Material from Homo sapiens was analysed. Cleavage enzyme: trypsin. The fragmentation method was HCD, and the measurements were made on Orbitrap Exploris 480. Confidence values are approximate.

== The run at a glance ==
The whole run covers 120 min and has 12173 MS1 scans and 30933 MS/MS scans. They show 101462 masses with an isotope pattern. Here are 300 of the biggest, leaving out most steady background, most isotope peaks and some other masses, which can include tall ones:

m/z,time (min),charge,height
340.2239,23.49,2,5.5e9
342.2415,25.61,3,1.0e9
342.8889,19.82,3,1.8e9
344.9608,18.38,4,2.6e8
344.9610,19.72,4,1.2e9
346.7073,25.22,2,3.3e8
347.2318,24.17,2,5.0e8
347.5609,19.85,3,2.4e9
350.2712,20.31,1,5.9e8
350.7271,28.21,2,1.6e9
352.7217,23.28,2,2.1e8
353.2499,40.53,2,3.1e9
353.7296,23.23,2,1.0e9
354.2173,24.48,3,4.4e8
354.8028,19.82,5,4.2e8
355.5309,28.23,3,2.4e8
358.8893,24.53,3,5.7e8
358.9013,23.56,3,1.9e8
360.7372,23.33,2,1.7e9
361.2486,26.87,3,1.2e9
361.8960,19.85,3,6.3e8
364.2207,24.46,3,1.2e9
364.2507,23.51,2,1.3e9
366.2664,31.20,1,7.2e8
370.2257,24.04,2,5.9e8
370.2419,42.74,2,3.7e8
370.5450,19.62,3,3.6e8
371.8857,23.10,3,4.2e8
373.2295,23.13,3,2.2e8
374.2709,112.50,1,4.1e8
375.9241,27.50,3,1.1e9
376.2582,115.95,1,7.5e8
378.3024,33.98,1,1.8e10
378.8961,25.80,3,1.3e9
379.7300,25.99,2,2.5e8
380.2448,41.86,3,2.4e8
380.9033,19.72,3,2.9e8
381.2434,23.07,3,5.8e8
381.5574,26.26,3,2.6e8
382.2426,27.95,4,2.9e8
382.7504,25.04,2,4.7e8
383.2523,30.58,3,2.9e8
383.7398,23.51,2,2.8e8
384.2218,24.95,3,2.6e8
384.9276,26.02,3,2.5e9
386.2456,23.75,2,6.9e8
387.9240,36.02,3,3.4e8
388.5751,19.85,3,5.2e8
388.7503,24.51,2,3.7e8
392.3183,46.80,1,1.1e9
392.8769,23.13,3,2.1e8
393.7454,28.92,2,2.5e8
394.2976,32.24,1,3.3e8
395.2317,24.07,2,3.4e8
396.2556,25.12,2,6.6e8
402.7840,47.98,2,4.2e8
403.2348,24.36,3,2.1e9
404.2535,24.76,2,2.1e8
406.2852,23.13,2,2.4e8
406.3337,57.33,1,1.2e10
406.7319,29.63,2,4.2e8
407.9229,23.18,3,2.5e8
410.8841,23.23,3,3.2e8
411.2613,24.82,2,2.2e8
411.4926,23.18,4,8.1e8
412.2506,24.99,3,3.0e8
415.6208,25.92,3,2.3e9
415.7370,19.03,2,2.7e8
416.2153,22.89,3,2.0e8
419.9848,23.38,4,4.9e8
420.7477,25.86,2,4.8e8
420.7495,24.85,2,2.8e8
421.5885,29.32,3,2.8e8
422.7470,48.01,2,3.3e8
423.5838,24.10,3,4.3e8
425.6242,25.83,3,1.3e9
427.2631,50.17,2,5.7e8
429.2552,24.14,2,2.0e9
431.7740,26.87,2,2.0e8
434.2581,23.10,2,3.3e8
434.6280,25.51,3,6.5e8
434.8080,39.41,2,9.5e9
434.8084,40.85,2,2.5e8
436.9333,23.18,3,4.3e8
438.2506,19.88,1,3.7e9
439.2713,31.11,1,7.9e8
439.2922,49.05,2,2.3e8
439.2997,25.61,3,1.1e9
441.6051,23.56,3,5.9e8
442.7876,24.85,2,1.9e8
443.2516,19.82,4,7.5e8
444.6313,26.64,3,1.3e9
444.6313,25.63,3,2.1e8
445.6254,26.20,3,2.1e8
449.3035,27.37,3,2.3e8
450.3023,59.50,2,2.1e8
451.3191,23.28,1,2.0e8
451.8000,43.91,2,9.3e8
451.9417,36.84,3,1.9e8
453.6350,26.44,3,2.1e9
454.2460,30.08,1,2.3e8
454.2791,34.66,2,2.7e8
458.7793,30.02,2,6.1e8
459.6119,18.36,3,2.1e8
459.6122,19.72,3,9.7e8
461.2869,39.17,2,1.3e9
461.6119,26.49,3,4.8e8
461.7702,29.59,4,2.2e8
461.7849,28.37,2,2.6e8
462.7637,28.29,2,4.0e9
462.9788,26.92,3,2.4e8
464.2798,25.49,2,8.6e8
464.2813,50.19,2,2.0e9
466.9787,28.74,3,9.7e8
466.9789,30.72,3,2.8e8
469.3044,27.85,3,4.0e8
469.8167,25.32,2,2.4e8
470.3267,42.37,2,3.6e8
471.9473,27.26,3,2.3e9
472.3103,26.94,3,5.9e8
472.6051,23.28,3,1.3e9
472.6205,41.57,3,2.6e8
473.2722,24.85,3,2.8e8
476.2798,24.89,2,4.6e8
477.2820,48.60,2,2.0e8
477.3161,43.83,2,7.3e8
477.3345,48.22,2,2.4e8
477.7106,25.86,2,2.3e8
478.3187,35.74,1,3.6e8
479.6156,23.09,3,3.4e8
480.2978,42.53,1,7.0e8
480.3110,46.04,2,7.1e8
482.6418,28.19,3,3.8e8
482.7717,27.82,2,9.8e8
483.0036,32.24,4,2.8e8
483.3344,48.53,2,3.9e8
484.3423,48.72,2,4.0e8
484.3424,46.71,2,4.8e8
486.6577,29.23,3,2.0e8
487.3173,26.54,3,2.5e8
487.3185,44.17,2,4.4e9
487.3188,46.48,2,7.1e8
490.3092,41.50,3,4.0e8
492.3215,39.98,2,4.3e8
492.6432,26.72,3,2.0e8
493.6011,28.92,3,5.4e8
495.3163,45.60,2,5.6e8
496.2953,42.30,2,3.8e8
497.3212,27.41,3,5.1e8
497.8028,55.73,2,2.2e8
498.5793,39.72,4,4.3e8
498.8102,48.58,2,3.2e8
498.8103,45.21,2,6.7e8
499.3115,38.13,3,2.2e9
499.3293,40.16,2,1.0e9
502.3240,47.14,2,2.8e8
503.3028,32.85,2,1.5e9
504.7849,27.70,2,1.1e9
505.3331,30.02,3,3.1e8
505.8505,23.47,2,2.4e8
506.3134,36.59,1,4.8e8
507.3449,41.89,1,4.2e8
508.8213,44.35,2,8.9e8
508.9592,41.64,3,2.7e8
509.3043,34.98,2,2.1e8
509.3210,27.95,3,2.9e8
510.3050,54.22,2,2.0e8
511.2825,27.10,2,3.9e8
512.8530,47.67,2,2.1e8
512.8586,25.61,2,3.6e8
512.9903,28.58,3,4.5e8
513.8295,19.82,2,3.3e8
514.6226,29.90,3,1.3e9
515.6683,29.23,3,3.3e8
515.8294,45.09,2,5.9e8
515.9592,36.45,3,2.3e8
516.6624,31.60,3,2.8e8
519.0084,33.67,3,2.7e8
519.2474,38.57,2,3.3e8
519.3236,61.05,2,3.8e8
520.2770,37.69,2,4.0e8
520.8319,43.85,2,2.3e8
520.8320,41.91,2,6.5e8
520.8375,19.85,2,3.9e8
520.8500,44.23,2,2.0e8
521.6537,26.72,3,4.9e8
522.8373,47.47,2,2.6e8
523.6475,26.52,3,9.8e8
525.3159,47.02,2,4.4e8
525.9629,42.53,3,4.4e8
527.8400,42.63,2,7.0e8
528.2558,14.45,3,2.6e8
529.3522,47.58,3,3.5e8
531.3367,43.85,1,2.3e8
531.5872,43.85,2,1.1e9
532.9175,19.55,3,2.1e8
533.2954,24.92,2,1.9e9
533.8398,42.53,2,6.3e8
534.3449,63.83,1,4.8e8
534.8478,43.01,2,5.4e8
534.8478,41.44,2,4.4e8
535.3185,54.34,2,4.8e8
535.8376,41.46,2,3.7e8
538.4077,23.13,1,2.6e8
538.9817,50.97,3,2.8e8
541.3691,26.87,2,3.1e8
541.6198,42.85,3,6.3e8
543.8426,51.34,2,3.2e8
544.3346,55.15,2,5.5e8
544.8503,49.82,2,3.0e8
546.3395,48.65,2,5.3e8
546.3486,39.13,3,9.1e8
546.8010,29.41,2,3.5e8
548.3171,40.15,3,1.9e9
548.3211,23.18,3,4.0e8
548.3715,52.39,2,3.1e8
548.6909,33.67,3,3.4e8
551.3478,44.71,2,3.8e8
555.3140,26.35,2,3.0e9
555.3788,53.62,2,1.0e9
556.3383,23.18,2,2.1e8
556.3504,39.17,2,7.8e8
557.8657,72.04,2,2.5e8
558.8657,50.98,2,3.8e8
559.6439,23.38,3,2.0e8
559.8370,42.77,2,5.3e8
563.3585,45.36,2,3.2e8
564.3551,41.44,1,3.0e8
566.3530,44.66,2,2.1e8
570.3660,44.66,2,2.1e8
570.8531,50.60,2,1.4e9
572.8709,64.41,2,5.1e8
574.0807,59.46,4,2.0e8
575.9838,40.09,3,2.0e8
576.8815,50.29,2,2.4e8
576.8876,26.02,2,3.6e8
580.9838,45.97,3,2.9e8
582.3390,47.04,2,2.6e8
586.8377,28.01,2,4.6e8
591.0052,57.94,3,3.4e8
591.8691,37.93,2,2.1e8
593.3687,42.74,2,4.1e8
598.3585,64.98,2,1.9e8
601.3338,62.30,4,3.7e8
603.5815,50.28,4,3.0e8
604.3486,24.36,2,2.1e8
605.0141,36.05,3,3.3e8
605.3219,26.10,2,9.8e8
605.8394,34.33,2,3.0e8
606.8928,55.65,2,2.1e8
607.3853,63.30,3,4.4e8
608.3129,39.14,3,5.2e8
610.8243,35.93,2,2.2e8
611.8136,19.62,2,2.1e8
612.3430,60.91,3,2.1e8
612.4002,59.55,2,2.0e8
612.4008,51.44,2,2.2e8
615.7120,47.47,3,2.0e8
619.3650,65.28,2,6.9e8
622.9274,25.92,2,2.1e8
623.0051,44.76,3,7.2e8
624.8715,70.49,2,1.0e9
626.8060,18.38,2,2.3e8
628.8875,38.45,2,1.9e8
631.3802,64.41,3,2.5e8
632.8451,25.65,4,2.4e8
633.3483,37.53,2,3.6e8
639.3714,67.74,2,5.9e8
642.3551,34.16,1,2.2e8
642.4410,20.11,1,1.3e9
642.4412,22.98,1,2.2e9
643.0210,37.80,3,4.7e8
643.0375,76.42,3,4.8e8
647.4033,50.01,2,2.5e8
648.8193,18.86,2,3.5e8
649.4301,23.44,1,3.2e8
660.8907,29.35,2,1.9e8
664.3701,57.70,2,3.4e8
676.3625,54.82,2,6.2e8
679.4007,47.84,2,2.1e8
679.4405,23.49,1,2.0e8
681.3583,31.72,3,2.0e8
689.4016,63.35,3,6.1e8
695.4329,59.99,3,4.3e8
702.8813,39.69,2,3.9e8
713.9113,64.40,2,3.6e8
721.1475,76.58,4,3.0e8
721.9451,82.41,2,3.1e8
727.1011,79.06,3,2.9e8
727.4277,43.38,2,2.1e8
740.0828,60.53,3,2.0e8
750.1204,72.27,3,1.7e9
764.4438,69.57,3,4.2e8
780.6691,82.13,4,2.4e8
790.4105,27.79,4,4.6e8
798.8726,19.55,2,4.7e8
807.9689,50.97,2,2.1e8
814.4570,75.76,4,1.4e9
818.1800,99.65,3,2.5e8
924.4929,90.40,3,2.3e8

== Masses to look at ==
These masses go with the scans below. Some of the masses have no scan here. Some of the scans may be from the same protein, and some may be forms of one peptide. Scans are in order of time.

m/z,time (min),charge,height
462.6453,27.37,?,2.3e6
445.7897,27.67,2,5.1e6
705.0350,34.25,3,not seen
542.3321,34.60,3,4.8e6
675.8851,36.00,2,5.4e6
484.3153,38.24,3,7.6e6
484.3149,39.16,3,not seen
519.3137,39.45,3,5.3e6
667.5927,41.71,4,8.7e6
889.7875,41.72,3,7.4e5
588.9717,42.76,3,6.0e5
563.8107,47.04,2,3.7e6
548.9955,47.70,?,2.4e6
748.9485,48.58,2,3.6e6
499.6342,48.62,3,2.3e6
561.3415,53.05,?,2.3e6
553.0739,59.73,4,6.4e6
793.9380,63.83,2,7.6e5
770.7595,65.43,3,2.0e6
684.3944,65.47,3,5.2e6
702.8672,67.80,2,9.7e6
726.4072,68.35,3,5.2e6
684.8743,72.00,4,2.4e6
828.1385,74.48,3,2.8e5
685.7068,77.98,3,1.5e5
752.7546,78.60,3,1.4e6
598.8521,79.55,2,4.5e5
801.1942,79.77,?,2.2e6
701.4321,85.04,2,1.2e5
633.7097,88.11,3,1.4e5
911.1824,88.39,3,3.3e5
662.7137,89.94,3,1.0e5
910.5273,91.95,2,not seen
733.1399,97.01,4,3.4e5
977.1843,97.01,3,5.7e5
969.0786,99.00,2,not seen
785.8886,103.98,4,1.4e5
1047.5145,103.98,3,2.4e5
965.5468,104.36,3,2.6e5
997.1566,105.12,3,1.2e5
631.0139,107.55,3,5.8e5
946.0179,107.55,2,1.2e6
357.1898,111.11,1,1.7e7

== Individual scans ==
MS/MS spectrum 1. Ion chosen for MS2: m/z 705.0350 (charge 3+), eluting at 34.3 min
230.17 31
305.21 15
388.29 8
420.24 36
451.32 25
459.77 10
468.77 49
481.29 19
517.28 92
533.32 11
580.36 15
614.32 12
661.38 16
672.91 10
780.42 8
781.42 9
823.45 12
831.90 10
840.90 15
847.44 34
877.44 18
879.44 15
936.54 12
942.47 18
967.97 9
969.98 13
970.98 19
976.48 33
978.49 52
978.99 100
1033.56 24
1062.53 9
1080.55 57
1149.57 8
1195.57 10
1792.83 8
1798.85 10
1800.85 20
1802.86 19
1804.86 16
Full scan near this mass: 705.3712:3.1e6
Leading candidate: (+304.21)-DLQTRDEQNEEK(+304.21), 99%
Protein: Myosin-10 (MYH10, P35580)
Annotation: 517.28 [b6^2] | 1080.55 [y6] | 420.24 [b1] | 847.44 [y11^2] | 451.32 [y1] | 1033.56 [b6] | 661.38 [b3] | 305.21 [intact tag] | 580.36 [y2] | 823.45 [y4] | 533.32 [b2] | 1195.57 [y7] | 459.77 [b5^2] | 831.90 [b11^2] | 1062.53 [y6-18]

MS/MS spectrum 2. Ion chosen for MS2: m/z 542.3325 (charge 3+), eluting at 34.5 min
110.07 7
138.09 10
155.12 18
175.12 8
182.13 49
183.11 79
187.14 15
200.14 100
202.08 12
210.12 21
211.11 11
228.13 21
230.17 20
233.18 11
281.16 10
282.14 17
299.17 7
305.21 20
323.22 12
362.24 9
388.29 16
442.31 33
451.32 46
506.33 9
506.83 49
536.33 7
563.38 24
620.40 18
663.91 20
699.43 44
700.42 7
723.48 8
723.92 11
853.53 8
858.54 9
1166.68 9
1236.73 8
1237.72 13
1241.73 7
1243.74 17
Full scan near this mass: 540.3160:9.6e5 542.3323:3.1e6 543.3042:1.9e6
Leading candidate: QVASNLEK(+304.21)K(+304.21), 99%
Protein: Myosin-10 (MYH10, P35580)
Annotation: 200.14 [a2] | 506.83 [y3^2] | 451.32 [y1] | 699.43 [y7^2] | 442.31 [y2^2] | 563.38 [y4^2] | 210.12 [b2-18] | 228.13 [b2] | 305.21 [intact tag] | 663.91 [y6^2] | 620.40 [y5^2] | 282.14 [b3-17] | 202.08 [int(SN)] | 211.11 [b2-17] | 281.16 [b3-18] | 536.33 [parent-18^3] | 299.17 [b3]

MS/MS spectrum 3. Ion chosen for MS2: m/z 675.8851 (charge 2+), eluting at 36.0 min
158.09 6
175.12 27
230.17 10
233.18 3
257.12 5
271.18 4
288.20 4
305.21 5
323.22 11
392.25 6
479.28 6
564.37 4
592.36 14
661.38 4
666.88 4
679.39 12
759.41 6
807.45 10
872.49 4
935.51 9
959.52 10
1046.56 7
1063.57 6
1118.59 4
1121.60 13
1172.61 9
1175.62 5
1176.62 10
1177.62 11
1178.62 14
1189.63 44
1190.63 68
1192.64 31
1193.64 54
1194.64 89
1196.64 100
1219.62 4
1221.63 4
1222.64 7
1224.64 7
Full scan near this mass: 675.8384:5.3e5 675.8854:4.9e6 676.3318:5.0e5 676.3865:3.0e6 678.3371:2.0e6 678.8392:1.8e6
Leading candidate: (+304.21)-SSLSQQQLR, 99%
Protein: Chondroitin sulfate proteoglycan 4 (CSPG4, Q6UVK1)
Annotation: 175.12 [y1] | 592.36 [b3] | 679.39 [b4] | 807.45 [b5] | 959.52 [y8] | 935.51 [b6] | 759.41 [y6] | 158.09 [y1-17] | 1063.57 [b7] | 479.28 [b2] | 392.25 [b1] | 305.21 [intact tag] | 271.18 [y2-17] | 666.88 [parent-18^2] | 661.38 [b4-18] | 872.49 [y7] | 288.20 [y2] | 564.37 [a3]

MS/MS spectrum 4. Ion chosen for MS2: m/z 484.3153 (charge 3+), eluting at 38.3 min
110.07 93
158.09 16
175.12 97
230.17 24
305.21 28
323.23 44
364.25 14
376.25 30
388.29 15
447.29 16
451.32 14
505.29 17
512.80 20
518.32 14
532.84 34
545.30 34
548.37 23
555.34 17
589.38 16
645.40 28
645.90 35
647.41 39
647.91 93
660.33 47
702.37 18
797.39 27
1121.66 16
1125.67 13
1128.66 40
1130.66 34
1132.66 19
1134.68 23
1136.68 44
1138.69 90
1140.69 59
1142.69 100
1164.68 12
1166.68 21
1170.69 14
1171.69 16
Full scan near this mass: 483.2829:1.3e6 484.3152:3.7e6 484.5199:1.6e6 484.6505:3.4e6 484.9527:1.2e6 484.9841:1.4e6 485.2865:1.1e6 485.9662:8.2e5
Leading candidate: (+304.21)-AAANK(+304.21)LVR, 99%
Protein: Myosin-10 (MYH10, P35580)
Annotation: 175.12 [y1] | 532.84 [b5^2] | 376.25 [b1] | 305.21 [intact tag] | 589.38 [b6^2] | 158.09 [y1-17] | 447.29 [b2] | 518.32 [b3]

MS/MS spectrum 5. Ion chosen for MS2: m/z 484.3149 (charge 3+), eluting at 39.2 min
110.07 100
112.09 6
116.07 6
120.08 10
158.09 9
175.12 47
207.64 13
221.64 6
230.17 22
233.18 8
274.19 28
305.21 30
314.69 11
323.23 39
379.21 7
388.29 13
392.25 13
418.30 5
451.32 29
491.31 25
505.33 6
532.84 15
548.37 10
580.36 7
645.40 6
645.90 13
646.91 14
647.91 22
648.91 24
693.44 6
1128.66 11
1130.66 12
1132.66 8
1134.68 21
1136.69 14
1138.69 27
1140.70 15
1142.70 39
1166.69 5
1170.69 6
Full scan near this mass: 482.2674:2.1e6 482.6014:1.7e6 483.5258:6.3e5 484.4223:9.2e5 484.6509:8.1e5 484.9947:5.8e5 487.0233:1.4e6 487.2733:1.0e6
Leading candidate: (+304.21)-AAANK(+304.21)LVR, 90%
Protein: Myosin-10 (MYH10, P35580)
Annotation: 175.12 [y1] | 305.21 [intact tag] | 274.19 [y2] | 532.84 [b5^2] | 158.09 [y1-17] | 112.09 [imm(R-17)]

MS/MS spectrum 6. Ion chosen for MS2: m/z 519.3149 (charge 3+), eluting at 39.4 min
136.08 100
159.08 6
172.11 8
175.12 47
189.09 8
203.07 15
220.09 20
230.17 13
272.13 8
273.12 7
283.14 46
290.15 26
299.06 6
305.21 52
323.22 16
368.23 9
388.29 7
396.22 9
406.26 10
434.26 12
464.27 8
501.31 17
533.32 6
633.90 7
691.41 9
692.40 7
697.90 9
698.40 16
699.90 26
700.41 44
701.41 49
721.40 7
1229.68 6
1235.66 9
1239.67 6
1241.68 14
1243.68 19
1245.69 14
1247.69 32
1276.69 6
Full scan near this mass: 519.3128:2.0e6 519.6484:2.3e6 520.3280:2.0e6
Leading candidate: (+304.21)-EVSTLK(+304.21)N(+0.98)R, 99%
Protein: Myosin-10 (MYH10, P35580)
Annotation: 305.21 [intact tag] | 175.12 [y1] | 290.15 [y2] | 434.26 [b1] | 406.26 [a1] | 691.41 [b7^2] | 272.13 [y2-18] | 273.12 [y2-17] | 721.40 [b4] | 633.90 [b6^2] | 533.32 [b2]

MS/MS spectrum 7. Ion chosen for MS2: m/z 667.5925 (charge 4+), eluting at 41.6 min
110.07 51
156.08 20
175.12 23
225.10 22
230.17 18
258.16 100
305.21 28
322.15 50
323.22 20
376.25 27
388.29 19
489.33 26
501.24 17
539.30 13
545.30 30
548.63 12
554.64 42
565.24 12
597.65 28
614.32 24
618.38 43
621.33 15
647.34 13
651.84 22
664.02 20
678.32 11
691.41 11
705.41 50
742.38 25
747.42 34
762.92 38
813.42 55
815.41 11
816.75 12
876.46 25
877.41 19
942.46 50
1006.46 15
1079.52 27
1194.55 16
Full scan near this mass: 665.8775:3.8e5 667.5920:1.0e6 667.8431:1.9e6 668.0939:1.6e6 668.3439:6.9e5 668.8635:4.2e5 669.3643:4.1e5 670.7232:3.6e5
Leading candidate: (+304.21)-ALEEETK(+304.21)N(+0.98)HEAQIQDM(+15.99)R, 98%
Protein: Myosin-10 (MYH10, P35580)
Annotation: 258.16 [y2-64] | 813.42 [y7-64] | 110.07 [imm(H)] | 705.41 [b7^2] | 322.15 [y2] | 942.46 [y8-64] | 618.38 [b3] | 554.64 [b9^3] | 762.92 [b8^2] | 747.42 [b4] | 305.21 [intact tag] | 597.65 [b10^3] | 376.25 [b1] | 1079.52 [y9-64] | 489.33 [b2] | 742.38 [y6-64] | 876.46 [b5] | 614.32 [y5-64] | 175.12 [y1] | 664.02 [b12^3] | 877.41 [y7] | 501.24 [y4-64] | 1194.55 [y10-64] | 1006.46 [y8] | 621.33 [b11^3] | 565.24 [y4] | 678.32 [y5]

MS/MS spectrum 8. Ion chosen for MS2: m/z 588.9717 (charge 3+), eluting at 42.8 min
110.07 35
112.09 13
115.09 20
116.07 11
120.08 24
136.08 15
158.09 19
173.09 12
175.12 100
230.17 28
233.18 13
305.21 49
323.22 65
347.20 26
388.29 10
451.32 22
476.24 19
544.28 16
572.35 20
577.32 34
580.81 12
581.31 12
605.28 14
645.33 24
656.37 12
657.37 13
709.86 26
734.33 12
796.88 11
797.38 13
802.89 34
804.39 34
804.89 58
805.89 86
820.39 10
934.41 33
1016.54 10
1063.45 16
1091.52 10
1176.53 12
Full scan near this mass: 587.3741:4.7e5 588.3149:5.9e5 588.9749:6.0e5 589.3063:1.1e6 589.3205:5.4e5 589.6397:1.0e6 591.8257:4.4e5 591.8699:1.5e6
Leading candidate: (+304.21)-RQLEEAEEEATR, 99%
Protein: Myosin-10 (MYH10, P35580)
Annotation: 175.12 [y1] | 305.21 [intact tag] | 934.41 [y8] | 709.86 [b9^2] | 347.20 [y3] | 645.33 [b8^2] | 572.35 [b2-17] | 158.09 [y1-17] | 476.24 [y4] | 1063.45 [y9] | 605.28 [y5] | 112.09 [imm(R-17)] | 581.31 [b7^2+i] | 580.81 [b7^2] | 734.33 [y6] | 1176.53 [y10]

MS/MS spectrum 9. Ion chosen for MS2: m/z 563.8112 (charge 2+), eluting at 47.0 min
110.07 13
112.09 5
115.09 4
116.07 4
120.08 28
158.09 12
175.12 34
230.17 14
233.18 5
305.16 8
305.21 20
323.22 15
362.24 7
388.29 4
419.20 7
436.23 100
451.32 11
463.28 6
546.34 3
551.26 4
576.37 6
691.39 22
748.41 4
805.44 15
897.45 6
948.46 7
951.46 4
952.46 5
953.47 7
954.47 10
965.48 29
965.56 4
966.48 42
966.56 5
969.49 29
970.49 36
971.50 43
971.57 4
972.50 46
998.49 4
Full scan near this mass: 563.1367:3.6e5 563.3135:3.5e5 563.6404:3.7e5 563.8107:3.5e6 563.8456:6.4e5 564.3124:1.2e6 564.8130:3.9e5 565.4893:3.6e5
Leading candidate: (+304.21)-GTLDGGFR, 99%
Protein: Chondroitin sulfate proteoglycan 4 (CSPG4, Q6UVK1)
Annotation: 436.23 [y4] | 175.12 [y1] | 120.08 [imm(F)] | 691.39 [b4] | 305.21 [intact tag] | 805.44 [b6] | 158.09 [y1-17] | 305.16 [y2-17] | 362.24 [b1] | 419.20 [y4-17] | 463.28 [b2] | 576.37 [b3] | 112.09 [imm(R-17)] | 551.26 [y5] | 748.41 [b5]

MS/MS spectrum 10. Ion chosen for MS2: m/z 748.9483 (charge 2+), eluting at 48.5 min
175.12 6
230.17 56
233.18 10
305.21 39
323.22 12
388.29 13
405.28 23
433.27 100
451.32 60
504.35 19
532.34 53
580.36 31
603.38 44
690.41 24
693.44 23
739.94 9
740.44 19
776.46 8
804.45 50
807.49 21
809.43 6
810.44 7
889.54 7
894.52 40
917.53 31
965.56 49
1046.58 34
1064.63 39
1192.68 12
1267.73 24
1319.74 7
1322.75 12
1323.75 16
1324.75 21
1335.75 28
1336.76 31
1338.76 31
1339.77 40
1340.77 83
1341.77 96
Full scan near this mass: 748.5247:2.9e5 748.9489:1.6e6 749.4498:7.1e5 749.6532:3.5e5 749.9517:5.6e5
Leading candidate: (+304.21)-QVASNLEK(+304.21), 99%
Protein: Myosin-10 (MYH10, P35580)
Annotation: 433.27 [b1] | 451.32 [y1] | 532.34 [b2] | 804.45 [b5] | 965.56 [y6] | 603.38 [b3] | 894.52 [y5] | 305.21 [intact tag] | 1064.63 [y7] | 1046.58 [b7] | 580.36 [y2] | 917.53 [b6] | 690.41 [b4] | 693.44 [y3] | 405.28 [a1] | 807.49 [y4] | 504.35 [a2] | 740.44 [parent-17^2] | 739.94 [parent-18^2] | 776.46 [a5] | 889.54 [a6]

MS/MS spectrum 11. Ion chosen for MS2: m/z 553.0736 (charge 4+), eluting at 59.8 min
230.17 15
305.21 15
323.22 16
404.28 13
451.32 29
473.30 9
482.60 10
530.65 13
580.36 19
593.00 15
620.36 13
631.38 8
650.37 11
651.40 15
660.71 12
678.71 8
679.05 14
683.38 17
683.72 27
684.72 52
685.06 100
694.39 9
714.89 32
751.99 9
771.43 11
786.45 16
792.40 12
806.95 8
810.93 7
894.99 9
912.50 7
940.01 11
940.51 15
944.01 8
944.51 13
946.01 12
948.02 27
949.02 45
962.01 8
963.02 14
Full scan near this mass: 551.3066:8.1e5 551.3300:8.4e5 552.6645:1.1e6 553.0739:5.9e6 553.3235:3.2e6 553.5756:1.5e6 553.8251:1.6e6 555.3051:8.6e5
Leading candidate: (+304.21)-VSEGDRLRVELAEK(+304.21), 99%
Protein: Myosin-10 (MYH10, P35580)
Annotation: 714.89 [b10-17^2] | 451.32 [y1] | 580.36 [y2] | 305.21 [intact tag] | 651.40 [y3] | 620.36 [b3] | 530.65 [y11^3] | 404.28 [b1] | 792.40 [b5] | 650.37 [b9-17^2] | 771.43 [b11-17^2] | 482.60 [b10^3] | 894.99 [y13-17^2] | 473.30 [y9^3] | 806.95 [b12-17^2]

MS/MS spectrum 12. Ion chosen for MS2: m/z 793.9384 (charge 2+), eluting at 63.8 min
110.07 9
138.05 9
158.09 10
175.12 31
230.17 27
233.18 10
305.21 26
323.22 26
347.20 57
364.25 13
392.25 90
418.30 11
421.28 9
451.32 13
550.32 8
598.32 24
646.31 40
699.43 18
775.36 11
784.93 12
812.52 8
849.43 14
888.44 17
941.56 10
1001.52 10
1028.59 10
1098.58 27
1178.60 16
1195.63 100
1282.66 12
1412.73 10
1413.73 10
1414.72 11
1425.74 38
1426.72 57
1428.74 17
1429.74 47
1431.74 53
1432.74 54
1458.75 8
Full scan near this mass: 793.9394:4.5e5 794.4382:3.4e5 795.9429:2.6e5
Leading candidate: (+304.21)-SPPLLESPDATR, 99%
Protein: Sorting nexin-17 (SNX17, Q15036)
Annotation: 1195.63 [y11] | 392.25 [b1] | 347.20 [y3] | 646.31 [y6] | 175.12 [y1] | 1098.58 [y10] | 305.21 [intact tag] | 598.32 [y11^2] | 699.43 [b4] | 888.44 [y8] | 1178.60 [y11-17] | 364.25 [a1] | 784.93 [parent-18^2] | 775.36 [y7] | 1001.52 [y9] | 1028.59 [b7] | 158.09 [y1-17] | 941.56 [b6] | 421.28 [int(PPLL)] | 812.52 [b5] | 550.32 [int(PPLLE)]

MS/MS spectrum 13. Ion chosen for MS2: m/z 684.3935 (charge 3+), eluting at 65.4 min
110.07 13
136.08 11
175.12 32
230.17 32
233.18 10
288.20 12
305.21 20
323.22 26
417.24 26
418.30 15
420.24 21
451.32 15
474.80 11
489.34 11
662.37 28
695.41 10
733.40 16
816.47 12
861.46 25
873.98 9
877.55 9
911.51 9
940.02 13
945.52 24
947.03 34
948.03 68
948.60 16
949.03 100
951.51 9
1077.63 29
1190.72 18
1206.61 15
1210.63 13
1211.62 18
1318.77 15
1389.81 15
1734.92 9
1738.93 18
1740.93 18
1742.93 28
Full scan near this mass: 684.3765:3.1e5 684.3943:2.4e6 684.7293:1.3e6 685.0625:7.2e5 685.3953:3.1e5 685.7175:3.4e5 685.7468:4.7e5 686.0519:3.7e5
Leading candidate: (+304.21)-DLEAQIEAANK(+304.21)AR(+14.02), 35%
Protein: Myosin-10 (MYH10, P35580), if the peptide is right
Annotation: 1077.63 [y7] | 662.37 [b3] | 861.46 [b5] | 420.24 [b1] | 305.21 [intact tag] | 1190.72 [y8] | 733.40 [b4] | 948.60 [y6] | 1318.77 [y9] | 1389.81 [y10] | 816.47 [y12^2] | 474.80 [y6^2] | 695.41 [y10^2] | 877.55 [y5]

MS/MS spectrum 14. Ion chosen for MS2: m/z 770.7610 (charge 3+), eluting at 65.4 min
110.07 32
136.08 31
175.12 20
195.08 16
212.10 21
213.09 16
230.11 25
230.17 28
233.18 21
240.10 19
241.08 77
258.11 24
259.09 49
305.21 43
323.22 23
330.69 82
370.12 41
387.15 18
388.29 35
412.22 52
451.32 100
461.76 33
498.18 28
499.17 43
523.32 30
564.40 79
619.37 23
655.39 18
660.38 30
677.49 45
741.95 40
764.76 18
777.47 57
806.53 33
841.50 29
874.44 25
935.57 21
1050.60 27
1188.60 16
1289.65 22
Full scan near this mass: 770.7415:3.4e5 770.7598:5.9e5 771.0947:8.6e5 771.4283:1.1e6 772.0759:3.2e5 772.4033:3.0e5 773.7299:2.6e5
Leading candidate: QEEELQAK(+304.21)DEELLK(+304.21), 99%
Protein: Myosin-10 (MYH10, P35580)
Annotation: 451.32 [y1] | 564.40 [y2] | 241.08 [b2-17] | 777.47 [y8^2] | 259.09 [int(EE)] | 677.49 [y3] | 305.21 [intact tag] | 499.17 [b4-17] | 370.12 [b3-17] | 741.95 [y7^2] | 806.53 [y4] | 841.50 [y9^2] | 498.18 [b4-18] | 1050.60 [y6] | 230.11 [a2] | 258.11 [b2] | 619.37 [int(AK(+304.21)D)] | 935.57 [y5] | 240.10 [b2-18] | 764.76 [parent-18^3] | 387.15 [b3]

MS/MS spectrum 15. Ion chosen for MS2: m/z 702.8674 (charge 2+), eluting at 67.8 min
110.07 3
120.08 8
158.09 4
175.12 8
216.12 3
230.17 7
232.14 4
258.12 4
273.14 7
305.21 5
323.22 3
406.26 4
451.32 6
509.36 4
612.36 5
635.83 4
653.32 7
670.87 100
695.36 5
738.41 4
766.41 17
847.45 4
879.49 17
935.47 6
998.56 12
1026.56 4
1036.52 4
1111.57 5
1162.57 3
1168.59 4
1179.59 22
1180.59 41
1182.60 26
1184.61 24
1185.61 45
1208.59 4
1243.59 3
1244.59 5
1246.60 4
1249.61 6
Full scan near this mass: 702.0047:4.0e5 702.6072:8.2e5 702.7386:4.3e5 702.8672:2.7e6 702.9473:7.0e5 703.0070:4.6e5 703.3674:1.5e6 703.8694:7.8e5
Leading candidate: (+304.21)-TSC(+57.02)LLFM(+15.99)GR, 99%
Protein: Heparin cofactor 2 (SERPIND1, P05546)
Annotation: 670.87 [parent-64^2] | 879.49 [b5] | 766.41 [b4] | 998.56 [a6] | 175.12 [y1] | 120.08 [imm(F)] | 653.32 [b3] | 935.47 [y8-64] | 305.21 [intact tag] | 232.14 [y2] | 406.26 [b1] | 158.09 [y1-17] | 738.41 [a4] | 1026.56 [b6]

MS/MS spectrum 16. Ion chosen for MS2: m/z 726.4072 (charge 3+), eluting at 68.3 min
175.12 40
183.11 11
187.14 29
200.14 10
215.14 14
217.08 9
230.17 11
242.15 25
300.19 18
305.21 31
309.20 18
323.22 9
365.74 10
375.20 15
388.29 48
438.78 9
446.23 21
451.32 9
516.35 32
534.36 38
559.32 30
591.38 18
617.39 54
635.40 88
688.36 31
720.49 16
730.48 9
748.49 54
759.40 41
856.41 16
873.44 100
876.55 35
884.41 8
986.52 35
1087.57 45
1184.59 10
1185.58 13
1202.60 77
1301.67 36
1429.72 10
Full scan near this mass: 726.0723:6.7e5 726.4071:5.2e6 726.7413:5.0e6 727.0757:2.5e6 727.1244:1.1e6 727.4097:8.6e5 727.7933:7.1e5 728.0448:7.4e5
Leading candidate: K(+304.21)TTLQVDTLNAELAAER, 85%; (+304.21)-KTTLQVDTLNAELAAER, 15%
The fragments leave the site open.
Protein: Myosin-10 (MYH10, P35580)
Annotation (first sequence): 873.44 [y8] | 635.40 [b3] | 1202.60 [y11] | 748.49 [b4] | 617.39 [b3-18] | 1087.57 [y10] | 759.40 [y7] | 175.12 [y1] | 534.36 [b2] | 1301.67 [y12] | 986.52 [y9] | 876.55 [b5] | 516.35 [b2-18] | 305.21 [intact tag] | 688.36 [y6] | 559.32 [y5] | 187.14 [int(TL-28)] | 242.15 [int(LQ)] | 446.23 [y4] | 309.20 [b3-18^2] | 720.49 [a4] | 856.41 [y8-17] | 375.20 [y3] | 215.14 [int(TL)] | 1185.58 [y11-17] | 1429.72 [y13] | 1184.59 [y11-18] | 365.74 [b4-18^2] | 730.48 [b4-18] | 438.78 [b5^2] | 217.08 [int(DT)]

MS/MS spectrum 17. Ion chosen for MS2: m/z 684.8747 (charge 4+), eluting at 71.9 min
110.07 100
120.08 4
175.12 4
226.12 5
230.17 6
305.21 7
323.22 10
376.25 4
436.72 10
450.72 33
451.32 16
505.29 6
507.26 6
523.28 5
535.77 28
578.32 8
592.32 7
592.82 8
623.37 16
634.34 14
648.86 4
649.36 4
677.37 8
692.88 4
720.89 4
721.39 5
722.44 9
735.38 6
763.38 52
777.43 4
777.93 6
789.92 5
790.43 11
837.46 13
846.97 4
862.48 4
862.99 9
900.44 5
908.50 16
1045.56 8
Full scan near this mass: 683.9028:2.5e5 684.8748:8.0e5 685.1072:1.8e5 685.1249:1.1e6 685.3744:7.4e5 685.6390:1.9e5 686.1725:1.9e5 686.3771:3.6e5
Leading candidate: (+304.21)-AEEEHLGILGPQLHADVGDK(+304.21), 99%
Protein: Ceruloplasmin (CP, P00450)
Annotation: 110.07 [imm(H)] | 763.38 [b4] | 450.72 [b5^2] | 535.77 [b7^2] | 451.32 [y1] | 908.50 [y6] | 623.37 [y3] | 634.34 [b3] | 837.46 [y5] | 722.44 [y4] | 677.37 [b10^2] | 1045.56 [y7] | 592.82 [b8^2+i] | 592.32 [b8^2] | 305.21 [intact tag] | 507.26 [b6^2] | 505.29 [b2] | 735.38 [a4] | 777.93 [y12^2+i] | 789.92 [b12^2] | 226.12 [int(PQ)] | 721.39 [y11^2+i] | 523.28 [y7^2] | 900.44 [b5] | 649.36 [b9^2+i] | 648.86 [b9^2] | 862.48 [y14^2] | 720.89 [y11^2] | 777.43 [y12^2] | 376.25 [b1]

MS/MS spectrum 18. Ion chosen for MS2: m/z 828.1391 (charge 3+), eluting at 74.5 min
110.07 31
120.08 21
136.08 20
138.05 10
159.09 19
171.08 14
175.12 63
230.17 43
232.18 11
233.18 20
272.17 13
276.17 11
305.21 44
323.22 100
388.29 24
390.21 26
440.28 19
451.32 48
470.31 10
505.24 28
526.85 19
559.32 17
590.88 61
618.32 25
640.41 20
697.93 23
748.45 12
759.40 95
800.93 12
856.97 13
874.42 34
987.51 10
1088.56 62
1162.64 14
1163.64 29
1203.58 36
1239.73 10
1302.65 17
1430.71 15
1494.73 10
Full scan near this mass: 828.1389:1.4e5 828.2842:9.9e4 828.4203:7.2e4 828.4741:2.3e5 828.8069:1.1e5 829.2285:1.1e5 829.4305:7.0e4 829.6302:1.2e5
Compared with scan 16, the neutral mass is about 305.20 Da heavier. Shared peaks include that scan's y1, y5 and y7.
Leading candidate: (+304.21)-K(+304.21)TTLQVDTLN(+0.98)AELAAER, 99%
Protein: Myosin-10 (MYH10, P35580)
Annotation: 759.40 [y7] | 175.12 [y1] | 1088.56 [y10] | 590.88 [b5^2] | 305.21 [intact tag] | 1203.58 [y11] | 874.42 [y8] | 697.93 [b7^2] | 640.41 [b6^2] | 526.85 [b4^2] | 559.32 [y5] | 1302.65 [y12] | 1430.71 [y13] | 748.45 [b8^2] | 470.31 [b3^2] | 987.51 [y9]

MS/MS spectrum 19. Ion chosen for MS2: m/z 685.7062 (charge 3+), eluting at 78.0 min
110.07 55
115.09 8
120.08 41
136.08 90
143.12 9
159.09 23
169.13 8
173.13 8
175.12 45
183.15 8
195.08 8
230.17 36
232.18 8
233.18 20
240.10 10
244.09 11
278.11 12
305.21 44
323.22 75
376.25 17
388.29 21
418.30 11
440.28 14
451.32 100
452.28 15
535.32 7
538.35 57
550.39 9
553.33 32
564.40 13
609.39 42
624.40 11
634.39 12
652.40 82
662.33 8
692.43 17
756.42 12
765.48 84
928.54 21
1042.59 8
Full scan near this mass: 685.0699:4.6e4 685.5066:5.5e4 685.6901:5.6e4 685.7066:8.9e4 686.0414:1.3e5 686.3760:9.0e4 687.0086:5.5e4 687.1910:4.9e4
Leading candidate: (+304.21)-FTVIYNEQM(+15.99)ASK(+304.21), 99%
Protein: Thiol S-methyltransferase TMT1A (TMT1A, Q9H8H3)
Annotation: 451.32 [y1] | 136.08 [imm(Y)] | 765.48 [b4] | 652.40 [b3] | 538.35 [y2] | 305.21 [intact tag] | 609.39 [y3] | 120.08 [imm(F)] | 553.33 [b2] | 928.54 [b5] | 692.43 [y4-64] | 452.28 [b1] | 756.42 [y4] | 634.39 [b3-18] | 278.11 [int(YN)] | 244.09 [int(NE)] | 624.40 [a3] | 1042.59 [b6] | 535.32 [b2-18]

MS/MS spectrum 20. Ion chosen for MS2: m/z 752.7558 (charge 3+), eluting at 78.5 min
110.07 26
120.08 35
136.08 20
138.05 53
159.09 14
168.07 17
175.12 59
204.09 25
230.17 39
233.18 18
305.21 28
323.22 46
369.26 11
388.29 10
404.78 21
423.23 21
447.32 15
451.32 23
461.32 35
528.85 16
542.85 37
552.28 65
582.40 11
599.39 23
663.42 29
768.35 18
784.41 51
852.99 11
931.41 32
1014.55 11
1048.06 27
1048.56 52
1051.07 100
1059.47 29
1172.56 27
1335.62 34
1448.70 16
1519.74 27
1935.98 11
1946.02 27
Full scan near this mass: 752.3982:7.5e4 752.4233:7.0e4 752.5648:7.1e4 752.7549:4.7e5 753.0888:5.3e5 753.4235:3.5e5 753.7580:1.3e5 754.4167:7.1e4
Leading candidate: (+304.21)-K(+304.21)ALYLQYTDETFR, 99%
Protein: Ceruloplasmin (CP, P00450)
Annotation: 552.28 [y4] | 175.12 [y1] | 542.85 [b4^2] | 461.32 [b3^2] | 120.08 [imm(F)] | 1335.62 [y10] | 931.41 [y7] | 1059.47 [y8] | 663.42 [b6^2] | 305.21 [intact tag] | 1519.74 [y12] | 1172.56 [y9] | 599.39 [b5^2] | 404.78 [b2^2] | 423.23 [y3] | 136.08 [imm(Y)] | 768.35 [y6] | 1448.70 [y11] | 369.26 [b1^2] | 852.99 [b9^2]

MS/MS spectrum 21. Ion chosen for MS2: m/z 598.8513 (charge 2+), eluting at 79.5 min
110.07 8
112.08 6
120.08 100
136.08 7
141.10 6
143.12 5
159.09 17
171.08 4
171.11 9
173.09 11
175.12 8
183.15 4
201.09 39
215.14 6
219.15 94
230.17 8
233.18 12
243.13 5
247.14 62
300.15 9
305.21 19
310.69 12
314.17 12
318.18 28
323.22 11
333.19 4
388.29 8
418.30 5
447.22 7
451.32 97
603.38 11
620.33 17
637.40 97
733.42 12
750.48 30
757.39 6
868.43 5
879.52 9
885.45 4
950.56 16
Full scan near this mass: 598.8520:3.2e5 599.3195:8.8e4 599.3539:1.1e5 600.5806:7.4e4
Leading candidate: FVAELWK(+304.21), 98%
Protein: Myosin-10 (MYH10, P35580)
Annotation: 120.08 [imm(F)] | 451.32 [y1] | 637.40 [y2] | 219.15 [a2] | 247.14 [b2] | 201.09 [int(AE)] | 750.48 [y3] | 318.18 [b3] | 305.21 [intact tag] | 159.09 [imm(W)] | 950.56 [y5] | 314.17 [int(AEL)] | 173.09 [int(AE-28)] | 879.52 [y4] | 300.15 [int(VAE)] | 171.11 [int(VA)] | 447.22 [b4] | 215.14 [int(EL-28)] | 143.12 [int(VA-28)] | 243.13 [int(EL)]

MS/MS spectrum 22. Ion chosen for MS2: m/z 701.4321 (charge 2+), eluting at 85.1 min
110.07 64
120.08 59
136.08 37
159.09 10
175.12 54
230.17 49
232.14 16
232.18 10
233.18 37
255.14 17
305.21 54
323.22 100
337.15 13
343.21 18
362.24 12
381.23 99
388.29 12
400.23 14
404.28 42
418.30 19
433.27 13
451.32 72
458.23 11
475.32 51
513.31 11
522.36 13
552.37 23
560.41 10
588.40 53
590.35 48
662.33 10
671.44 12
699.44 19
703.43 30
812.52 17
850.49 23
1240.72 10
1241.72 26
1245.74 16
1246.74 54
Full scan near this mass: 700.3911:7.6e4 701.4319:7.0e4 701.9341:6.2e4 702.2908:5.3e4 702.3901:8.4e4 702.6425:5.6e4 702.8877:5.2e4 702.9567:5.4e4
Leading candidate: (+304.21)-GIDIFTK(+304.21), 99%
Protein: Ceruloplasmin (CP, P00450)
Annotation: 451.32 [y1] | 120.08 [imm(F)] | 305.21 [intact tag] | 475.32 [b2] | 590.35 [b3] | 703.43 [b4] | 850.49 [b5] | 552.37 [y2] | 699.44 [y3] | 812.52 [y4] | 362.24 [b1]

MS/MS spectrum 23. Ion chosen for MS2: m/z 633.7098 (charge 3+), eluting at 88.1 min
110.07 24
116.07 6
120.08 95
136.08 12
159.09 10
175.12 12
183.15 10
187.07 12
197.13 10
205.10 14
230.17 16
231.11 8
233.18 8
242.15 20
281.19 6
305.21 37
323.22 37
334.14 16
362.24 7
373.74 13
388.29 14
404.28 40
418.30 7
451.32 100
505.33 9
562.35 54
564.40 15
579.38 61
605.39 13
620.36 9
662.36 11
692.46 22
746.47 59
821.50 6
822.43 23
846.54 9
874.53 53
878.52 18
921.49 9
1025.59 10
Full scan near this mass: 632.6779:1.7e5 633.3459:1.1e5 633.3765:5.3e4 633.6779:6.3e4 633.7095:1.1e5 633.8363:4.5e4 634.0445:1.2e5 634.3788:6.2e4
Leading candidate: (+304.21)-VTGALQFGELQK(+304.21), 99%
Protein: Chondroitin sulfate proteoglycan 4 (CSPG4, Q6UVK1)
Annotation: 451.32 [y1] | 120.08 [imm(F)] | 579.38 [y2] | 746.47 [b5] | 562.35 [b3] | 874.53 [b6] | 404.28 [b1] | 305.21 [intact tag] | 692.46 [y3] | 242.15 [int(LQ)] | 878.52 [y5] | 334.14 [int(FGE)] | 205.10 [int(FG)] | 187.07 [int(GE)] | 1025.59 [y6] | 846.54 [a6] | 505.33 [b2] | 821.50 [y4]

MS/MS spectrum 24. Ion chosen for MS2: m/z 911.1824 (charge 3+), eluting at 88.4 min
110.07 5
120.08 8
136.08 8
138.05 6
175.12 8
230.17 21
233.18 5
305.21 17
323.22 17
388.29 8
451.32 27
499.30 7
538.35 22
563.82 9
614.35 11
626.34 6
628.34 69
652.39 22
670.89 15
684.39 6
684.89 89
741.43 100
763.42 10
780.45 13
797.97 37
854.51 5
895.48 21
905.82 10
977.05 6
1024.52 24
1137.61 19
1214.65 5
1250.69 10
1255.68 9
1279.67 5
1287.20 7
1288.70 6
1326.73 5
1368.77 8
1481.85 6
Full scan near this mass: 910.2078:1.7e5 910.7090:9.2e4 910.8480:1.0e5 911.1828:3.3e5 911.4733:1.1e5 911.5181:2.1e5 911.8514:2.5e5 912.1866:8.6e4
Leading candidate: (+304.21)-K(+304.21)MEEEILLLEDQNSK(+304.21), 99%
Protein: Myosin-10 (MYH10, P35580)
Annotation: 741.43 [b7^2] | 684.89 [b6^2] | 628.34 [b5^2] | 797.97 [b8^2] | 451.32 [y1] | 1024.52 [y6] | 538.35 [y2] | 652.39 [y3] | 895.48 [y5] | 1137.61 [y7] | 305.21 [intact tag] | 780.45 [y4] | 763.42 [y4-17] | 1250.69 [y8] | 1255.68 [b5] | 563.82 [b4^2] | 1368.77 [b6] | 499.30 [b3^2] | 1481.85 [b7] | 854.51 [b9^2]

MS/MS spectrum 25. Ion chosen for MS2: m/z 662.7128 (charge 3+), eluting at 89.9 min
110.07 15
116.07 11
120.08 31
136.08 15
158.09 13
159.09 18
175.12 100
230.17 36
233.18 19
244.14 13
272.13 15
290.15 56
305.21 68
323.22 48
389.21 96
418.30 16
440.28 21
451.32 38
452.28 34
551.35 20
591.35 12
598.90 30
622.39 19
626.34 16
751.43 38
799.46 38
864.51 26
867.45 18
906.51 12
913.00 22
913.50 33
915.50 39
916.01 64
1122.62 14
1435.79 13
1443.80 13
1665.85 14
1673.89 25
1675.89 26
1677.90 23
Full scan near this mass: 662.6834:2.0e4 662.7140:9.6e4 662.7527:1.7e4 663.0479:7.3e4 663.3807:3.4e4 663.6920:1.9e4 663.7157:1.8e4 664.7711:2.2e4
Leading candidate: (+304.21)-FVAELWK(+304.21)DVDR, 99%
Protein: Myosin-10 (MYH10, P35580)
Annotation: 175.12 [y1] | 389.21 [y3] | 305.21 [intact tag] | 290.15 [y2] | 751.43 [b4] | 799.46 [b8^2] | 452.28 [b1] | 120.08 [imm(F)] | 864.51 [b5] | 551.35 [b2] | 622.39 [b3] | 159.09 [imm(W)] | 272.13 [y2-18] | 1122.62 [y6] | 1435.79 [y9] | 158.09 [y1-17] | 906.51 [b10^2]

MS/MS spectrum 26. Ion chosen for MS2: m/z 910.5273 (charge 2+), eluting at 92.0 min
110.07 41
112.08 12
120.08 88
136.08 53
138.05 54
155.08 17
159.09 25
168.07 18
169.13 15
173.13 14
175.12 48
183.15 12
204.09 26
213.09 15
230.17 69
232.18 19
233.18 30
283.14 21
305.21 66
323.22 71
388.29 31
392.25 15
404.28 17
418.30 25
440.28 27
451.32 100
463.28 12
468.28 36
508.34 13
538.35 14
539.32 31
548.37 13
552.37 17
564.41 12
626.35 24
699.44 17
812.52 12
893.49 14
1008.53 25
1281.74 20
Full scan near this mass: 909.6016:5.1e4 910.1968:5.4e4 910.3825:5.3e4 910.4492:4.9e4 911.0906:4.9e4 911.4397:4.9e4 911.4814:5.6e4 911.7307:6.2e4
Compared with scan 22, the neutral mass is about 418.19 Da heavier. Shared peaks include that scan's y1, y2, y3 and y4. Moved by the same mass: that scan's b2 to 893.49 (b6 here), b3 to 1008.53 (b7 here).
Leading candidate: (+304.21)-YAPSGIDIFTK(+304.21), 99%
Protein: Ceruloplasmin (CP, P00450)
Annotation: 451.32 [y1] | 120.08 [imm(F)] | 305.21 [intact tag] | 136.08 [imm(Y)] | 468.28 [b1] | 539.32 [b2] | 440.28 [a1] | 1008.53 [b7] | 1281.74 [y9] | 699.44 [y3] | 552.37 [y2] | 893.49 [b6] | 812.52 [y4]

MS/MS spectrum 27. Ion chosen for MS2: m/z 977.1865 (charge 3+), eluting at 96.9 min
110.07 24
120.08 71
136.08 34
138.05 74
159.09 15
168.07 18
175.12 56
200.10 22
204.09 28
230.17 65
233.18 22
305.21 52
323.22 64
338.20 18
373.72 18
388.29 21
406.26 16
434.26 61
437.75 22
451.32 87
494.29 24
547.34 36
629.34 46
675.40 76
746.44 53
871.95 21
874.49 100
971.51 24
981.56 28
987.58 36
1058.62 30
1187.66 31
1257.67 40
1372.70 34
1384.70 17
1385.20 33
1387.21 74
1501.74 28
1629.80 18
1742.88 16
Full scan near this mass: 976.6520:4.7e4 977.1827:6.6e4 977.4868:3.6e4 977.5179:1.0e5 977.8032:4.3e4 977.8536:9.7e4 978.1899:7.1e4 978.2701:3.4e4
Leading candidate: (+304.21)-ELQAQIAELQEDFESEK(+304.21)ASR, 99%
Protein: Myosin-10 (MYH10, P35580)
Annotation: 874.49 [b5] | 675.40 [b3] | 120.08 [imm(F)] | 434.26 [b1] | 175.12 [y1] | 746.44 [b4] | 305.21 [intact tag] | 629.34 [y8^2] | 1257.67 [y8] | 987.58 [b6] | 547.34 [b2] | 1372.70 [y9] | 1187.66 [b8] | 1058.62 [b7] | 981.56 [y6] | 1501.74 [y10] | 971.51 [parent-17^3] | 200.10 [int(QA)] | 871.95 [y12^2] | 1629.80 [y11] | 406.26 [a1] | 1742.88 [y12]

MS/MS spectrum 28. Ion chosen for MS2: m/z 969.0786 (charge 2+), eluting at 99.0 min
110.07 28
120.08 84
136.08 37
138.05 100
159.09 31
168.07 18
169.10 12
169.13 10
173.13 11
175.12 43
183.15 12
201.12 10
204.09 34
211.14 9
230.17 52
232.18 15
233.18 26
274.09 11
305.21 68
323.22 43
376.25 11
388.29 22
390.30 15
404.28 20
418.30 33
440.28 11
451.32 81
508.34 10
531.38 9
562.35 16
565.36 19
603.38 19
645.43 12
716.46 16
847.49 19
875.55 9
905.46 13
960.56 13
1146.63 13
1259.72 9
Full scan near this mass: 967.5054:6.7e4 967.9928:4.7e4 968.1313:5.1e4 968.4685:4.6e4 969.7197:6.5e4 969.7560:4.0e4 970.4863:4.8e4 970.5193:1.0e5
Leading candidate: (+304.21)-LLNSDLGELINK(+304.21), 99%
Protein: Focal adhesion kinase 1 (PTK2, Q05397)
Annotation: 451.32 [y1] | 305.21 [intact tag] | 418.30 [b1] | 565.36 [y2] | 847.49 [b5] | 390.30 [a1] | 960.56 [b6] | 1146.63 [b8] | 645.43 [b3] | 1259.72 [b9] | 531.38 [b2]

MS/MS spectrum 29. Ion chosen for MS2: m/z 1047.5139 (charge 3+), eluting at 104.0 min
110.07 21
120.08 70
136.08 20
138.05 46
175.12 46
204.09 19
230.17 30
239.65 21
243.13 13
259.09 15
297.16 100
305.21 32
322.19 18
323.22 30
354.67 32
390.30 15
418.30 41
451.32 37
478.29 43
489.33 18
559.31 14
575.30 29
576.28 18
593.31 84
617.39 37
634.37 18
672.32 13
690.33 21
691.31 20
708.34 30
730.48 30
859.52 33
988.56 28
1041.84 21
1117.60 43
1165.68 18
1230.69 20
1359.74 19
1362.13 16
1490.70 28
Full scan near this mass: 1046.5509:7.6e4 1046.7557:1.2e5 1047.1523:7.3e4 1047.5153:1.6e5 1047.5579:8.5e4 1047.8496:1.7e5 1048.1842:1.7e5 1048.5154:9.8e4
Leading candidate: (+304.21)-IAQLEEELEEEQSNMELLN(+0.98)DRFR, 99%
Protein: Myosin-10 (MYH10, P35580)
Annotation: 297.16 [y4^2] | 593.31 [y4] | 120.08 [imm(F)] | 175.12 [y1] | 478.29 [y3] | 1117.60 [b7] | 418.30 [b1] | 617.39 [b3] | 859.52 [b5] | 305.21 [intact tag] | 354.67 [y5^2] | 730.48 [b4] | 708.34 [y5] | 575.30 [y4-18] | 988.56 [b6] | 239.65 [y3^2] | 1041.84 [parent-17^3] | 690.33 [y5-18] | 1230.69 [b8] | 691.31 [y5-17] | 1359.74 [b9] | 576.28 [y4-17] | 489.33 [b2] | 322.19 [y2] | 1362.13 [y22^2] | 259.09 [int(EE)] | 390.30 [a1] | 243.13 [int(LE)]

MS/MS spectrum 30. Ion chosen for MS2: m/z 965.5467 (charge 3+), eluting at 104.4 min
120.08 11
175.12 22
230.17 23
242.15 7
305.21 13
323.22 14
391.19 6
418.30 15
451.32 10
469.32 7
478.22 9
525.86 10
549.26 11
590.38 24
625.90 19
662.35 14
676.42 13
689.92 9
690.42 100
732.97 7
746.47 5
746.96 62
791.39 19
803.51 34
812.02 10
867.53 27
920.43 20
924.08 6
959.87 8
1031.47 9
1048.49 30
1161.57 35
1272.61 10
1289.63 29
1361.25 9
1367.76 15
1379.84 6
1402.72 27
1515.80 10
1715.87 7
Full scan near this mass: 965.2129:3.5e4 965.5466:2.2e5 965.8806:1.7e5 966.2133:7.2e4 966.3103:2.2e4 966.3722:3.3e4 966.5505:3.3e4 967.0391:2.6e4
Leading candidate: (+304.21)-LK(+304.21)SLEAEILQLQEELASSER, 99%
Protein: Myosin-10 (MYH10, P35580)
Annotation: 690.42 [b7^2] | 746.96 [b8^2] | 1161.57 [y10] | 803.51 [b9^2] | 1048.49 [y9] | 1289.63 [y11] | 867.53 [b10^2] | 1402.72 [y12] | 590.38 [b5^2] | 175.12 [y1] | 920.43 [y8] | 791.39 [y7] | 625.90 [b6^2] | 418.30 [b1] | 662.35 [y6] | 305.21 [intact tag] | 549.26 [y5] | 1515.80 [y13] | 1272.61 [y11-17] | 525.86 [b4^2] | 1031.47 [y9-17] | 478.22 [y4] | 959.87 [parent-17^3] | 1715.87 [y15] | 469.32 [b3^2] | 242.15 [int(LQ)] | 924.08 [b11^2] | 391.19 [y3] | 1379.84 [b7]

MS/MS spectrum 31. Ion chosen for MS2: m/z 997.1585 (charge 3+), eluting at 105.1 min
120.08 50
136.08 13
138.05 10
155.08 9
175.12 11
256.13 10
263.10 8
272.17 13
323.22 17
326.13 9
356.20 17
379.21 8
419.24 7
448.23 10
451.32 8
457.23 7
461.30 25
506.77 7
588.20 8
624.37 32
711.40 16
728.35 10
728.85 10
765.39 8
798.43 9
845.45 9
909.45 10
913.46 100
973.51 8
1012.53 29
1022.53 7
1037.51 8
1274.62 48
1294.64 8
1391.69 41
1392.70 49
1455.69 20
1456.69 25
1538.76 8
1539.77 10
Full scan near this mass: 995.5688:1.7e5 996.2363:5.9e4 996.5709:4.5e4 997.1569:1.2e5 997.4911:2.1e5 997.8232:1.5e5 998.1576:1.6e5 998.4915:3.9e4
Leading candidate: (+304.21)-GVYSSDVFDIFPGTYQTLEM(+15.99)FPR, 99%
Protein: Ceruloplasmin (CP, P00450)
Annotation: 913.46 [b6] | 120.08 [imm(F)] | 1392.70 [y12-64+i] | 1274.62 [b9] | 1391.69 [y12-64] | 624.37 [b3] | 1012.53 [b7] | 1456.69 [y12+i] | 461.30 [b2] | 1455.69 [y12] | 711.40 [b4] | 136.08 [imm(Y)] | 272.17 [y2] | 175.12 [y1] | 256.13 [int(PGT)] | 1539.77 [y13-64+i] | 909.45 [y7] | 728.85 [y12^2+i] | 728.35 [y12^2] | 155.08 [int(PG)] | 798.43 [b5] | 845.45 [y7-64] | 973.51 [y8-64] | 1037.51 [y8] | 1294.64 [y11-64] | 263.10 [int(FD)] | 1538.76 [y13-64] | 419.24 [y3]

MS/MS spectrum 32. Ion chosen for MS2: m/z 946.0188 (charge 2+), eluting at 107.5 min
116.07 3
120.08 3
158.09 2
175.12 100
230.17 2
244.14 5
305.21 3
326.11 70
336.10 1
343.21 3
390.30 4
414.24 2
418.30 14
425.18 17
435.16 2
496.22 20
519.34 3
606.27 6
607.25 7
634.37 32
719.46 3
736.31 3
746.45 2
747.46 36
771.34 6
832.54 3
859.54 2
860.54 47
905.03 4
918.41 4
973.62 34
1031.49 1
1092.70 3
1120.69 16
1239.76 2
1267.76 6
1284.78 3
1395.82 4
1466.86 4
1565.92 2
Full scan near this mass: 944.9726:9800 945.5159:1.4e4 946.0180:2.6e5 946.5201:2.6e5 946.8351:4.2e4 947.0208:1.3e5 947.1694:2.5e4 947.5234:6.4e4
Leading candidate: (+304.21)-ITDIIIFFQAVC(+47.98)R, 90%
Protein: Myosin-10 (MYH10, P35580)
Annotation: 175.12 [y1] | 326.11 [y2] | 860.54 [b5] | 747.46 [b4] | 973.62 [b6] | 634.37 [b3] | 496.22 [y4] | 425.18 [y3] | 1120.69 [b7] | 418.30 [b1] | 607.25 [y5-17] | 1267.76 [b8] | 771.34 [y6] | 1395.82 [b9] | 390.30 [a1] | 918.41 [y7] | 1466.86 [b10] | 305.21 [intact tag] | 832.54 [a5] | 120.08 [imm(F)] | 719.46 [a4] | 519.34 [b2] | 1092.70 [a7] | 158.09 [y1-17] | 1239.76 [a8] | 1565.92 [b11] | 1031.49 [y8]

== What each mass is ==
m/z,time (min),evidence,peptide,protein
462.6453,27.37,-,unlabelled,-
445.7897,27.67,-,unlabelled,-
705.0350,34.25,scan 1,(+304.21)-DLQTRDEQNEEK(+304.21),MYH10
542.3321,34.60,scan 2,QVASNLEK(+304.21)K(+304.21),MYH10
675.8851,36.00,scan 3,(+304.21)-SSLSQQQLR,CSPG4
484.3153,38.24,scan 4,(+304.21)-AAANK(+304.21)LVR,MYH10
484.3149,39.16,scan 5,(+304.21)-AAANK(+304.21)LVR,MYH10
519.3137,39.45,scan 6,(+304.21)-EVSTLK(+304.21)N(+0.98)R,MYH10
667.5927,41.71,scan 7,(+304.21)-ALEEETK(+304.21)N(+0.98)HEAQIQDM(+15.99)R,MYH10
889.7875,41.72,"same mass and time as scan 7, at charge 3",(+304.21)-ALEEETK(+304.21)N(+0.98)HEAQIQDM(+15.99)R,MYH10
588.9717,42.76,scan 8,(+304.21)-RQLEEAEEEATR,MYH10
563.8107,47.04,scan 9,(+304.21)-GTLDGGFR,CSPG4
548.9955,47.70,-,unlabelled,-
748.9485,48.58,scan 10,(+304.21)-QVASNLEK(+304.21),MYH10
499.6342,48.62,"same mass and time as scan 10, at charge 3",(+304.21)-QVASNLEK(+304.21),MYH10
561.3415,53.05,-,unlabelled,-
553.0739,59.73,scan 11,(+304.21)-VSEGDRLRVELAEK(+304.21),MYH10
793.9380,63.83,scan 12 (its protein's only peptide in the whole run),(+304.21)-SPPLLESPDATR,SNX17 (rests on one peptide)
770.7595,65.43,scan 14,QEEELQAK(+304.21)DEELLK(+304.21),MYH10
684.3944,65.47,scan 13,(+304.21)-DLEAQIEAANK(+304.21)AR(+14.02) (only a guess),"MYH10, if the peptide is right"
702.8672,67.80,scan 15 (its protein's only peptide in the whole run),(+304.21)-TSC(+57.02)LLFM(+15.99)GR,SERPIND1 (rests on one peptide)
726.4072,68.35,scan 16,K(+304.21)TTLQVDTLNAELAAER (site uncertain),MYH10
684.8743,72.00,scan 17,(+304.21)-AEEEHLGILGPQLHADVGDK(+304.21),CP
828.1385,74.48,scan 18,(+304.21)-K(+304.21)TTLQVDTLN(+0.98)AELAAER,MYH10
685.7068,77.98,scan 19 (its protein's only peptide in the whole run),(+304.21)-FTVIYNEQM(+15.99)ASK(+304.21),TMT1A (rests on one peptide)
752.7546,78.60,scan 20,(+304.21)-K(+304.21)ALYLQYTDETFR,CP
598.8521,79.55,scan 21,FVAELWK(+304.21),MYH10
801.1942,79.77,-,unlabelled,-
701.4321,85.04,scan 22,(+304.21)-GIDIFTK(+304.21),CP
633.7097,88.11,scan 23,(+304.21)-VTGALQFGELQK(+304.21),CSPG4
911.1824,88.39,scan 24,(+304.21)-K(+304.21)MEEEILLLEDQNSK(+304.21),MYH10
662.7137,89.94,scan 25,(+304.21)-FVAELWK(+304.21)DVDR,MYH10
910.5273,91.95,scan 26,(+304.21)-YAPSGIDIFTK(+304.21),CP
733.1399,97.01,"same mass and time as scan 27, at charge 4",(+304.21)-ELQAQIAELQEDFESEK(+304.21)ASR,MYH10
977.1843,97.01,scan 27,(+304.21)-ELQAQIAELQEDFESEK(+304.21)ASR,MYH10
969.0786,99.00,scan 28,(+304.21)-LLNSDLGELINK(+304.21),PTK2
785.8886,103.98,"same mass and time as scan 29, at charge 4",(+304.21)-IAQLEEELEEEQSNMELLN(+0.98)DRFR,MYH10
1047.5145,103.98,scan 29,(+304.21)-IAQLEEELEEEQSNMELLN(+0.98)DRFR,MYH10
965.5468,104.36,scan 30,(+304.21)-LK(+304.21)SLEAEILQLQEELASSER,MYH10
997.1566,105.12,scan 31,(+304.21)-GVYSSDVFDIFPGTYQTLEM(+15.99)FPR,CP
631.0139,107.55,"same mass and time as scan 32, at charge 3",(+304.21)-ITDIIIFFQAVC(+47.98)R,MYH10
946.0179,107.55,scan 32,(+304.21)-ITDIIIFFQAVC(+47.98)R,MYH10
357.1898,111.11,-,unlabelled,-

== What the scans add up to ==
- Scans 1, 2, 4, 5, 6, 7, 8, 10, 11, 14, 16, 18, 21, 24, 25, 27, 29, 30 and 32: 17 peptides of Myosin-10 (MYH10, P35580). These scans cover residues 614-624, 786-798, 850-863, 982-996, 1115-1134, 1182-1198, 1268-1281, 1441-1449, 1579-1590, 1682-1701, 1738-1777, 1838-1845, 1884-1895 and 1920-1927 of its 1976 residues. Scan 13 may belong here too.
- Scans 3, 9 and 23: 3 peptides of Chondroitin sulfate proteoglycan 4 (CSPG4, Q6UVK1). These scans cover residues 703-714, 1550-1557 and 1959-1967 of its 2322 residues.
- Scans 17, 20, 22, 26 and 31: 5 peptides of Ceruloplasmin (CP, P00450). These scans cover residues 69-81, 385-395, 800-819 and 1009-1031 of its 1065 residues.